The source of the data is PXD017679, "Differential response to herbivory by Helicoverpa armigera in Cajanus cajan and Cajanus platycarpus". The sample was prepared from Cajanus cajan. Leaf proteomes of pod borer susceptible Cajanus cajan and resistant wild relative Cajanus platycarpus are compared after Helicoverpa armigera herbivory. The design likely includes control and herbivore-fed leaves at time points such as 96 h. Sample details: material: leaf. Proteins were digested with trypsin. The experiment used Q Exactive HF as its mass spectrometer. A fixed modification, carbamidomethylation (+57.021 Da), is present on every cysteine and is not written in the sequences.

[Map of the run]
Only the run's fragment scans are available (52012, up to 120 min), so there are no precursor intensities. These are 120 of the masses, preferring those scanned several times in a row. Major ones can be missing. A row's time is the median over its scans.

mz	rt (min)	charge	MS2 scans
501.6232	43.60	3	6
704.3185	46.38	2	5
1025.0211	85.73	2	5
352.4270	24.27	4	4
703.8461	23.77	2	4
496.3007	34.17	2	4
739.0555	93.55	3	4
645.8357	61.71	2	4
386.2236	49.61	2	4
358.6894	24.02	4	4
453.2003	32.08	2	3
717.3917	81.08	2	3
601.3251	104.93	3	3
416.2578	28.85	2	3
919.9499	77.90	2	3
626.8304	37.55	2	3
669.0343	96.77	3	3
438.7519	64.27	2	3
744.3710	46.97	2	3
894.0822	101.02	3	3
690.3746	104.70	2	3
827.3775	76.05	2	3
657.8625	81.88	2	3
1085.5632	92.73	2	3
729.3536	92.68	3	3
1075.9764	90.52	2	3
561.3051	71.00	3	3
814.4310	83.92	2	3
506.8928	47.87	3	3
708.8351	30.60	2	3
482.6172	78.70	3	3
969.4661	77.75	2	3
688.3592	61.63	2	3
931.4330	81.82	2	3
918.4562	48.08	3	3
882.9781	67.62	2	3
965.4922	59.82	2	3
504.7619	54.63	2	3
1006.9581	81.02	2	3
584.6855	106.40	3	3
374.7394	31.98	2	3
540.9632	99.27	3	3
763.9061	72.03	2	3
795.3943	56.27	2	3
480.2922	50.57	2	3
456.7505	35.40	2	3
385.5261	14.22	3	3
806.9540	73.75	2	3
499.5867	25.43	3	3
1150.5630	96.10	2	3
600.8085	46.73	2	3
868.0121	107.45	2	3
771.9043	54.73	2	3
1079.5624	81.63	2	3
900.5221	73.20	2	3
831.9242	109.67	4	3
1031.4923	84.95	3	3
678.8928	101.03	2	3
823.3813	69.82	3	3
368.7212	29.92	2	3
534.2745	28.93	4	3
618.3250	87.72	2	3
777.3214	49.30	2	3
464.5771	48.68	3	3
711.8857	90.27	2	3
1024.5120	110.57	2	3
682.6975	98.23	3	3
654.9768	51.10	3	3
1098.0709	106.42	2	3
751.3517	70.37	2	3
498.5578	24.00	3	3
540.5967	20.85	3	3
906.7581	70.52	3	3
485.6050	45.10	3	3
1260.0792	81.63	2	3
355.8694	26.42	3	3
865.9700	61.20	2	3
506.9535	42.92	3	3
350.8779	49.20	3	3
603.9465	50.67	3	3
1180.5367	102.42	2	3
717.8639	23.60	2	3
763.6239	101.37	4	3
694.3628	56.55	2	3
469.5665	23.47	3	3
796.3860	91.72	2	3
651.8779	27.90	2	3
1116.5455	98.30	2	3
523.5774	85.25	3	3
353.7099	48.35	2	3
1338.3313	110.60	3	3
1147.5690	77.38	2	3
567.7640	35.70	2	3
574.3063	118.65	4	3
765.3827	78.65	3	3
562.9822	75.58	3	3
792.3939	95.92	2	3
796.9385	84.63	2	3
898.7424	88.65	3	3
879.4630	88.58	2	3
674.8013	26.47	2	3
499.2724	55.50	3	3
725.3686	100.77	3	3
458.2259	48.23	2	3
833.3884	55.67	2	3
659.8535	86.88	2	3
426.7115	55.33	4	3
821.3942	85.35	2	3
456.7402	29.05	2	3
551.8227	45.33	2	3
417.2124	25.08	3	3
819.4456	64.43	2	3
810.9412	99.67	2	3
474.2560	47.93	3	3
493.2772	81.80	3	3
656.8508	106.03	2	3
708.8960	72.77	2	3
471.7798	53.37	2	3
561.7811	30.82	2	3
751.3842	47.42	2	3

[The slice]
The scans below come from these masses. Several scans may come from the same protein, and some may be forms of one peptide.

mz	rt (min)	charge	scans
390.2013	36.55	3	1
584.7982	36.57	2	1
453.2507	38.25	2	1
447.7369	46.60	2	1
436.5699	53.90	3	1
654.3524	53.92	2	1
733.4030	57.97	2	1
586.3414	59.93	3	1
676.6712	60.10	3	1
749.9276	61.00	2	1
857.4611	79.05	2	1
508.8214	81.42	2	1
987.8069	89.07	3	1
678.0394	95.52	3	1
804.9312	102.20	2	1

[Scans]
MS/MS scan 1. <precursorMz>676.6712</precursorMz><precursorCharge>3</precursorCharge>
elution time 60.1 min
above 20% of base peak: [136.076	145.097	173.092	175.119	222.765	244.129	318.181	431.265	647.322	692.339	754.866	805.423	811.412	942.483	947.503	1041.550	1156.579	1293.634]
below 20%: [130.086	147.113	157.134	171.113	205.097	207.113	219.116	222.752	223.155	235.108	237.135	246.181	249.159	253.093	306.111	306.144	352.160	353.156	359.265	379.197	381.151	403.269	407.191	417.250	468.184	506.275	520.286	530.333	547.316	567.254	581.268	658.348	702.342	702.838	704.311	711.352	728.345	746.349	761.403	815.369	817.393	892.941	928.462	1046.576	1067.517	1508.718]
Labelled peaks: 175.119 y1 | 506.275 y4 | 692.339 y6 | 805.423 y7 | 942.483 y8 | 1041.550 y9 | 1156.579 y10 | 1293.634 y11 | 647.322 y11 2+ | 711.352 y12 2+ | 1508.718 y13 | 754.866 y13 2+ | 811.412 y14 2+ | 892.941 y15 2+ | 928.462 y16 2+ | 173.092 b2 | 244.129 b3 | 407.191 b4 | 702.342 y12-H2O 2+ | 702.838 y12-NH3 2+ | 746.349 y13-NH3 2+ | 145.097 a2 | 379.197 a4 | 171.113 IG internal | 207.113 AY-CO internal | 235.108 AY internal | 237.135 VH internal | 253.093 HD internal | 306.144 AAY internal | 352.160 HDV internal | 353.156 SQH internal | 381.151 QHD internal | 468.184 SQHD internal | 136.076 imm Y
Assignment: TAAYISQHDVHIGEMTVR
Est. probability: 99%
Other candidates: -

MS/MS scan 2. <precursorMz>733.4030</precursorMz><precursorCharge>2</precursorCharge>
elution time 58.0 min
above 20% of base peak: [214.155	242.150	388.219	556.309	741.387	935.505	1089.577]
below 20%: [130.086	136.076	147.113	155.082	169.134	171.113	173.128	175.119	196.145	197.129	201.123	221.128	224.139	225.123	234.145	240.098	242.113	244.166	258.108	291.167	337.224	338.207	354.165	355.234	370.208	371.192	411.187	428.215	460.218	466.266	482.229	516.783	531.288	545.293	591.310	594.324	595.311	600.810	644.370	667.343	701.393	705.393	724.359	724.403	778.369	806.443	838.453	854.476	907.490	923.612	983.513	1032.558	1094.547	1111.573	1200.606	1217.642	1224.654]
Labelled peaks: 147.113 y1 | 234.145 y2 | 291.167 y3 | 388.219 y4 | 556.309 y6 | 741.387 y8 | 371.192 y8 2+ | 854.476 y9 | 983.513 y10 | 1111.573 y11 | 1224.654 y12 | 242.150 b2 | 355.234 b3 | 130.086 y1-NH3 | 370.208 y4-H2O | 667.343 y7-NH3 | 724.359 y8-NH3 | 1094.547 y11-NH3 | 224.139 b2-H2O | 225.123 b2-NH3 | 337.224 b3-H2O | 338.207 b3-NH3 | 466.266 b4-NH3 | 594.324 b5-H2O | 595.311 b5-NH3 | 214.155 a2 | 724.403 precursor-H2O 2+ | 155.082 PG internal | 171.113 LG internal | 240.098 QE-H2O internal | 242.113 PGS internal | 258.108 QE internal | 428.215 QELG internal
Assignment: QLIQELGQPAPGSK
Est. probability: 99%
Other candidates: -

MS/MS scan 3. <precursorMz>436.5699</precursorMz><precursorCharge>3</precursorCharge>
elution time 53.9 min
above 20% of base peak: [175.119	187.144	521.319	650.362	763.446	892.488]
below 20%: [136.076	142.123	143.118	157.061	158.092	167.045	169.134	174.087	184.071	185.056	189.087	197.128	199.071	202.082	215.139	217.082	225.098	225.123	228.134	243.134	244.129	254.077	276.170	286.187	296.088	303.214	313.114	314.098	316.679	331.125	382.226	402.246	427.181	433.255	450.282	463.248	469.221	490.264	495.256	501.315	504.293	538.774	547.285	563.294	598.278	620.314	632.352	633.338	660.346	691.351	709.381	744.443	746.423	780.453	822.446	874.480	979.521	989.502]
Labelled peaks: 175.119 y1 | 303.214 y2 | 450.282 y3 | 521.319 y4 | 650.362 y5 | 763.446 y6 | 382.226 y6 2+ | 892.488 y7 | 979.521 y8 | 490.264 y8 2+ | 547.285 y9 2+ | 215.139 b2 | 158.092 y1-NH3 | 286.187 y2-NH3 | 433.255 y3-NH3 | 504.293 y4-NH3 | 632.352 y5-H2O | 633.338 y5-NH3 | 316.679 y5-H2O 2+ | 746.423 y6-NH3 | 874.480 y7-H2O | 538.774 y9-NH3 2+ | 197.128 b2-H2O | 187.144 a2 | 174.087 NS-CO internal | 184.071 NS-H2O internal | 189.087 SE-CO internal | 199.071 SE-H2O internal | 202.082 NS internal | 217.082 SE internal | 225.123 EI-H2O internal | 228.134 IN internal | 243.134 EI internal | 276.170 FK internal | 313.114 NSE-H2O internal | 331.125 NSE internal
Assignment: TINSEIEAFKR
Est. probability: 99%
Other candidates: -

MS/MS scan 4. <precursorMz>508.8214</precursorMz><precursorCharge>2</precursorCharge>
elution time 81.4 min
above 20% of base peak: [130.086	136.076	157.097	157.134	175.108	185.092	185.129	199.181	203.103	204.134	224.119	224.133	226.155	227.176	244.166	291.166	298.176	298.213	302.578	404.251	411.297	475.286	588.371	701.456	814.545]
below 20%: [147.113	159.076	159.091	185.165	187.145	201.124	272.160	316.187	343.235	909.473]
Labelled peaks: 147.113 y1 | 204.134 y2 | 291.166 y3 | 404.251 y4 | 475.286 y5 | 588.371 y6 | 701.456 y7 | 814.545 y8 | 203.103 b2 | 316.187 b3 | 130.086 y1-NH3 | 185.092 b2-H2O | 298.176 b3-H2O | 175.108 a2 | 157.134 LA-CO internal | 185.129 LA internal | 199.181 LL-CO internal | 201.124 LS internal | 227.176 LL internal | 272.160 ALS internal | 298.213 LLA internal | 411.297 LLLA internal
Assignment: TTLLLALSGK
Est. probability: 99%
Other candidates: -

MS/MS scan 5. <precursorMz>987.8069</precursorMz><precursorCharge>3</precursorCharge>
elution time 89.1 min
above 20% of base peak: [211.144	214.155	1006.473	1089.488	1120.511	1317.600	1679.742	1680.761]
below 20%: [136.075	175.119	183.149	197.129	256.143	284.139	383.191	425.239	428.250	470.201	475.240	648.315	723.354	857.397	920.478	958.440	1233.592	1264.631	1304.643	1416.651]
Labelled peaks: 175.119 y1 | 475.240 y3 | 723.354 y5 | 1006.473 y8 | 1120.511 y9 | 1233.592 y10 | 1304.643 y11 | 1679.742 y14 | 383.191 b4-NH3 | 1264.631 b13-H2O | 214.155 a2 | 256.143 PW-CO internal | 284.139 PW internal | 470.201 PWAD internal | 136.075 imm Y
Assignment: QLGTPWADGTAAISQCAINPGETFHYR
Est. probability: 90%
Other candidates: -
Probable co-eluting peptide: EGYPLVDIMTGENEPSPK (2+), giving 428.250 y4 | 857.397 y8 | 958.440 y9 | 1089.488 y10 | 1317.600 y12

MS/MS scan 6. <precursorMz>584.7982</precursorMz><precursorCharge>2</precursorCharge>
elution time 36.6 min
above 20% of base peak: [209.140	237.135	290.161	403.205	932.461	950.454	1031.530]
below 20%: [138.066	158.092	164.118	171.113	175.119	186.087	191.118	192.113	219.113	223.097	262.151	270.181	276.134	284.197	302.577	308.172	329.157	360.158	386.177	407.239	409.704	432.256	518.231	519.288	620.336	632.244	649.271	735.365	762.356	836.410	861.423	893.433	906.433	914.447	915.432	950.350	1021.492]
Labelled peaks: 175.119 y1 | 403.205 y4 | 518.231 y5 | 649.271 y6 | 762.356 y7 | 861.423 y8 | 932.461 y9 | 1031.530 y10 | 237.135 b2 | 308.172 b3 | 407.239 b4 | 158.092 y1-NH3 | 329.157 y3-NH3 | 386.177 y4-NH3 | 632.244 y6-NH3 | 914.447 y9-H2O | 915.432 y9-NH3 | 290.161 b3-H2O | 209.140 a2 | 171.113 VA internal | 270.181 VAV internal | 284.197 AVI internal | 360.158 IMD internal
Assignment: HVAVIMDGNGR
Est. probability: 99%
Other candidates: -
Probable co-eluting peptide: FAGGTDTSGLSR (2+), giving 219.113 b2 | 262.151 y2 | 276.134 b3 | 432.256 y4 | 519.288 y5 | 620.336 y6 | 735.365 y7 | 836.410 y8 | 893.433 y9 | 950.454 y10 | 1021.492 y11

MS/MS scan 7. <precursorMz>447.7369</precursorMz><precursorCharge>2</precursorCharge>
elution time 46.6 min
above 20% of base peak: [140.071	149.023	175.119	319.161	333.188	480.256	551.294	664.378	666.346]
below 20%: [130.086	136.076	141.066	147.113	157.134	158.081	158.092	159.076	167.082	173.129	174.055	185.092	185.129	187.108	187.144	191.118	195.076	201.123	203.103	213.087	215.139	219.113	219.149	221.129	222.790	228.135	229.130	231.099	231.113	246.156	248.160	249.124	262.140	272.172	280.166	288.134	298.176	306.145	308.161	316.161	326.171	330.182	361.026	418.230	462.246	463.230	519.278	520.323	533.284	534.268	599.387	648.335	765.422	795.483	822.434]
Labelled peaks: 175.119 y1 | 246.156 y2 | 333.188 y3 | 480.256 y4 | 551.294 y5 | 664.378 y6 | 765.422 y7 | 231.099 b2 | 158.092 y1-NH3 | 229.130 y2-NH3 | 316.161 y3-NH3 | 462.246 y4-H2O | 463.230 y4-NH3 | 533.284 y5-H2O | 534.268 y5-NH3 | 213.087 b2-H2O | 326.171 b3-H2O | 203.103 a2 | 141.066 SA-H2O internal | 157.134 LA-CO internal | 159.076 SA internal | 185.129 LA internal | 187.144 TL-CO internal | 191.118 AF-CO internal | 215.139 TL internal | 219.113 AF internal | 288.134 AFS-H2O internal | 306.145 AFS internal
Assignment: ETLAFSAR
Est. probability: 99%
Other candidates: -

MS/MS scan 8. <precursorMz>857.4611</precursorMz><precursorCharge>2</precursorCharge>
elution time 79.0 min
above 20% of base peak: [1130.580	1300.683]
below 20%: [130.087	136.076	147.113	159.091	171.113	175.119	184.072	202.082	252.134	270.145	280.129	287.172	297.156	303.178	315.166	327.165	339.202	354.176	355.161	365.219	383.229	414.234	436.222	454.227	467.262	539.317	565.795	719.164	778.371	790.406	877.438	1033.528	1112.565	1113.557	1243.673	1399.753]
Labelled peaks: 175.119 y1 | 303.178 y2 | 790.406 y7 | 877.438 y8 | 1033.528 y10 | 1130.580 y11 | 565.795 y11 2+ | 1243.673 y12 | 1300.683 y13 | 1399.753 y14 | 202.082 b2 | 315.166 b3 | 414.234 b4 | 1112.565 y11-H2O | 1113.557 y11-NH3 | 184.072 b2-H2O | 297.156 b3-H2O | 454.227 b5-NH3 | 287.172 a3 | 171.113 GL internal
Assignment: NSLVGLPGVSGLSTEQR
Est. probability: 99%
Other candidates: -

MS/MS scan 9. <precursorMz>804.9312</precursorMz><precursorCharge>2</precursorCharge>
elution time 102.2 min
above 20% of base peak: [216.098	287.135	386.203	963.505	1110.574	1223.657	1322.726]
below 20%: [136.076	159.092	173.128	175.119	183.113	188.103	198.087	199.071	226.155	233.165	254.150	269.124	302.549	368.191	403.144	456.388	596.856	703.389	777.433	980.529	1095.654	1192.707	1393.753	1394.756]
Labelled peaks: 175.119 y1 | 703.389 y6 | 1110.574 y9 | 1223.657 y10 | 1322.726 y11 | 1393.753 y12 | 216.098 b2 | 287.135 b3 | 386.203 b4 | 198.087 b2-H2O | 199.071 b2-NH3 | 269.124 b3-H2O | 368.191 b4-H2O | 188.103 a2 | 136.076 imm Y | 159.092 imm W | 1394.756 y12 isotope
Assignment: NTAVIFPYGWTALR
Est. probability: 99%
Other candidates: -

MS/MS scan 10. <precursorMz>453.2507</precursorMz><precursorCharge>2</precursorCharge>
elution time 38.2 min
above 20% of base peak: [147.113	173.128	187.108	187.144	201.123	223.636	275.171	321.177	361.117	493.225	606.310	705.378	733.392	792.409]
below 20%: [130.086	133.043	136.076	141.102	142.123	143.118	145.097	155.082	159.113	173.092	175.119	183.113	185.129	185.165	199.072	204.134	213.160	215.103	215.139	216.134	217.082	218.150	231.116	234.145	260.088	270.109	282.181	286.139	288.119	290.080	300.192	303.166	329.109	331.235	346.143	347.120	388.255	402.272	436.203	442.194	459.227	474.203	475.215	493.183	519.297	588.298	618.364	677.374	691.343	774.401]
Labelled peaks: 147.113 y1 | 234.145 y2 | 321.177 y3 | 436.203 y4 | 493.225 y5 | 606.310 y6 | 705.378 y7 | 792.409 y8 | 201.123 b2 | 300.192 b3 | 130.086 y1-NH3 | 216.134 y2-H2O | 303.166 y3-H2O | 475.215 y5-H2O | 588.298 y6-H2O | 774.401 y8-H2O | 183.113 b2-H2O | 282.181 b3-H2O | 173.128 a2 | 159.113 SV-CO internal | 185.165 VI-CO internal | 187.108 SV internal | 213.160 VI internal | 260.088 GDS internal | 286.139 IGD internal | 347.120 GDSS internal
Assignment: ISVIGDSSK
Est. probability: 98%
Other candidates: -
Probable co-eluting peptide: ATDVMIAGK (2+), giving 173.092 b2 | 204.134 y2 | 275.171 y3 | 288.119 b3 | 388.255 y4 | 519.297 y5 | 618.364 y6 | 733.392 y7

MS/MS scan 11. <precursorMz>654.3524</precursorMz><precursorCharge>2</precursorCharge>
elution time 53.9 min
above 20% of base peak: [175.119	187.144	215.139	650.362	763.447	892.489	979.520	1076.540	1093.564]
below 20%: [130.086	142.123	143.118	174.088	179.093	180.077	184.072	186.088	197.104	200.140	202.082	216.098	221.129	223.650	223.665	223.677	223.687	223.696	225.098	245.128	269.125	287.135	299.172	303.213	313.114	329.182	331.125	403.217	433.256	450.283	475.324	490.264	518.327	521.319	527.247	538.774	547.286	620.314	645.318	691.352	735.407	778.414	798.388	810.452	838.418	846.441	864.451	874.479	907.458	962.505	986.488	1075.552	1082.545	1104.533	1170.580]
Same neutral mass as scan 3, in a different charge state and at about the same time. Shared peaks include scan 3's y3, y4, y5, y6, y7, y8, y8 2+ and y9 2+.
Labelled peaks: 175.119 y1 | 303.213 y2 | 450.283 y3 | 521.319 y4 | 650.362 y5 | 763.447 y6 | 892.489 y7 | 979.520 y8 | 490.264 y8 2+ | 1093.564 y9 | 547.286 y9 2+ | 215.139 b2 | 329.182 b3 | 433.256 y3-NH3 | 874.479 y7-H2O | 1075.552 y9-H2O | 1076.540 y9-NH3 | 538.774 y9-NH3 2+ | 527.247 b5-H2O | 187.144 a2 | 174.088 NS-CO internal | 184.072 NS-H2O internal | 202.082 NS internal | 313.114 NSE-H2O internal | 331.125 NSE internal
Assignment: TINSEIEAFKR
Est. probability: 99%
Other candidates: -

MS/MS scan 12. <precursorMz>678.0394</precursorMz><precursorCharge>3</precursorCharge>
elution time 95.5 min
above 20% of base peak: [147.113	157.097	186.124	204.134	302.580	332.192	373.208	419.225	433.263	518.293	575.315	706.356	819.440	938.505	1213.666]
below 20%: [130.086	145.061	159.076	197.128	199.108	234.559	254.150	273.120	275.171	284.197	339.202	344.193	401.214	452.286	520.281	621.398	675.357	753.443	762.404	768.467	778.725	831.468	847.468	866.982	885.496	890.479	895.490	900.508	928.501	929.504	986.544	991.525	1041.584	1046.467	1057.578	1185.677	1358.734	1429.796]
Labelled peaks: 147.113 y1 | 204.134 y2 | 275.171 y3 | 332.192 y4 | 419.225 y5 | 518.293 y6 | 575.315 y7 | 706.356 y8 | 819.440 y9 | 890.479 y10 | 991.525 y11 | 938.505 y20 2+ | 157.097 b2 | 675.357 b7 | 928.501 b10 | 1041.584 b11 | 1213.666 b13 | 130.086 y1-NH3 | 186.124 y2-H2O | 401.214 y5-H2O | 1185.677 y13-H2O | 929.504 y20-H2O 2+ | 900.508 a10 | 145.061 SG internal | 254.150 PGV internal | 273.120 SGAG internal
Assignment: GVSGAFRPGVLTALMGVSGAGK
Est. probability: 99%
Other candidates: -

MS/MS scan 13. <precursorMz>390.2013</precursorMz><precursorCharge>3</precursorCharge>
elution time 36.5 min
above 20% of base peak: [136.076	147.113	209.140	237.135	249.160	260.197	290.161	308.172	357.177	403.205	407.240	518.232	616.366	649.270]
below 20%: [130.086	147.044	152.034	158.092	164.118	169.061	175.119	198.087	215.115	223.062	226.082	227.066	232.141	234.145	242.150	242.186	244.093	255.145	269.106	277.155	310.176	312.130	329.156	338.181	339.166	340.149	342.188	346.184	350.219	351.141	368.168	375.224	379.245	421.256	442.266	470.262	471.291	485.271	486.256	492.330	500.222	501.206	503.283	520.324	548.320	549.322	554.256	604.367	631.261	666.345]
Same neutral mass as scan 6, at another charge and at about the same time. Recurring here: scan 6's b2, b3, b4, y1, y4, y5 and y6.
Labelled peaks: 175.119 y1 | 232.141 y2 | 346.184 y3 | 403.205 y4 | 518.232 y5 | 649.270 y6 | 237.135 b2 | 308.172 b3 | 407.240 b4 | 520.324 b5 | 158.092 y1-NH3 | 215.115 y2-NH3 | 329.156 y3-NH3 | 500.222 y5-H2O | 501.206 y5-NH3 | 631.261 y6-H2O | 290.161 b3-H2O | 209.140 a2 | 379.245 a4 | 492.330 a5
Assignment: HVAVIMDGNGR
Est. probability: 99%
Other candidates: -

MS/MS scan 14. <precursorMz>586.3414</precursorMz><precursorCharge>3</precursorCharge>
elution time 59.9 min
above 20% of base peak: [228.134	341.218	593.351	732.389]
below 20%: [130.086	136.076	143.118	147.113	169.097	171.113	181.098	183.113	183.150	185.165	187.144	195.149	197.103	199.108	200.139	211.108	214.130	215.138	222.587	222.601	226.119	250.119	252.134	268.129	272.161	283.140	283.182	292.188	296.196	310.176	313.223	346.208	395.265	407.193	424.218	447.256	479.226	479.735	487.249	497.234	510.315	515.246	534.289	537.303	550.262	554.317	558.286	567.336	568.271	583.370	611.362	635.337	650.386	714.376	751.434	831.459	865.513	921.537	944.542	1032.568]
Labelled peaks: 147.113 y1 | 310.176 y2 | 424.218 y3 | 537.303 y4 | 650.386 y5 | 751.434 y6 | 921.537 y8 | 567.336 y15 3+ | 214.130 b2 | 510.315 b5 | 611.362 b6 | 554.317 b11 2+ | 130.086 y1-NH3 | 407.193 y3-NH3 | 1032.568 y9-NH3 | 197.103 b2-NH3 | 593.351 b6-H2O | 583.370 a6 | 272.161 GLT internal | 283.140 PQG internal | 341.218 ILN internal | 136.076 imm Y
Assignment: GRKPATPQGLTILNYK
Est. probability: 99%
Other candidates: -

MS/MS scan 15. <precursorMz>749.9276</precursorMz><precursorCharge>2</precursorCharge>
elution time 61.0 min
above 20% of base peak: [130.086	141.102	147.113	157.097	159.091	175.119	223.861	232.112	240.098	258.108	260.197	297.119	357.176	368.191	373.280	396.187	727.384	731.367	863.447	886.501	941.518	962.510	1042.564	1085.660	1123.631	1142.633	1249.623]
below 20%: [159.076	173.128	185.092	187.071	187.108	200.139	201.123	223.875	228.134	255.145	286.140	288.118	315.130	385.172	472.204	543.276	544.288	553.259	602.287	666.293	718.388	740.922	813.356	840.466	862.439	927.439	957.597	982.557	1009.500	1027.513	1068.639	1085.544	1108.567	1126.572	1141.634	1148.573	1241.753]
Labelled peaks: 147.113 y1 | 260.197 y2 | 373.280 y3 | 957.597 y8 | 1085.660 y9 | 1241.753 y11 | 258.108 b2 | 315.130 b3 | 1027.513 b9 | 1126.572 b10 | 130.086 y1-NH3 | 1068.639 y9-NH3 | 240.098 b2-H2O | 297.119 b3-H2O | 396.187 b4-H2O | 1009.500 b9-H2O | 1108.567 b10-H2O | 740.922 precursor-H2O 2+ | 357.176 VQE internal | 472.204 VQED internal
Assignment: EQGVQEDKLVLLK
Est. probability: 99%
Other candidates: -

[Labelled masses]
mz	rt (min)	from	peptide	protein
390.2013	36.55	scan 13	HVAVIMDGNGR	Alkyl transferase (A0A151U0P9)
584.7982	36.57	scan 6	HVAVIMDGNGR	Alkyl transferase (A0A151U0P9)
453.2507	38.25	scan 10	ISVIGDSSK	Alkyl transferase (A0A151U0P9)
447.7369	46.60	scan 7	ETLAFSAR	Pleiotropic drug resistance protein 1 (A0A151SU42)
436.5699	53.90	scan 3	TINSEIEAFKR	Alkyl transferase (A0A151U0P9)
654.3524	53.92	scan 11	TINSEIEAFKR	Alkyl transferase (A0A151U0P9)
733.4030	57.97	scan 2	QLIQELGQPAPGSK	Pleiotropic drug resistance protein 1 (A0A151SU42)
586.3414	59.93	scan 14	GRKPATPQGLTILNYK	L-ascorbate oxidase (A0A151QXD6)
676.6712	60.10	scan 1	TAAYISQHDVHIGEMTVR	Pleiotropic drug resistance protein 1 (A0A151SU42)
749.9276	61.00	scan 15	EQGVQEDKLVLLK	Pleiotropic drug resistance protein 1 (A0A151SU42)
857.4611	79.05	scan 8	NSLVGLPGVSGLSTEQR	Pleiotropic drug resistance protein 1 (A0A151SU42)
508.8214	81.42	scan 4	TTLLLALSGK	Pleiotropic drug resistance protein 1 (A0A151SU42)
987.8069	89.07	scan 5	QLGTPWADGTAAISQCAINPGETFHYR	L-ascorbate oxidase (A0A151QXD6)
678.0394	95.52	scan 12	GVSGAFRPGVLTALMGVSGAGK	Pleiotropic drug resistance protein 1 (A0A151SU42)
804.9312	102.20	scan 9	NTAVIFPYGWTALR	L-ascorbate oxidase (A0A151QXD6)

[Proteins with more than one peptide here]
- Scans 1, 2, 4, 7, 8, 12 and 15: 7 peptides of Pleiotropic drug resistance protein 1 (KK1_013738, A0A151SU42). These scans cover residues 192-201, 227-252, 845-879, 969-985 and 1126-1139 of its 1427 residues.
- Scans 3, 6, 10, 11 and 13: 3 peptides of Alkyl transferase (KK1_005506, A0A151U0P9). These scans cover residues 72-82, 144-154 and 159-167 of its 302 residues.
- Scans 5, 9 and 14: 3 peptides of L-ascorbate oxidase (KK1_044066, A0A151QXD6). These scans cover residues 87-113, 306-321 and 503-516 of its 573 residues.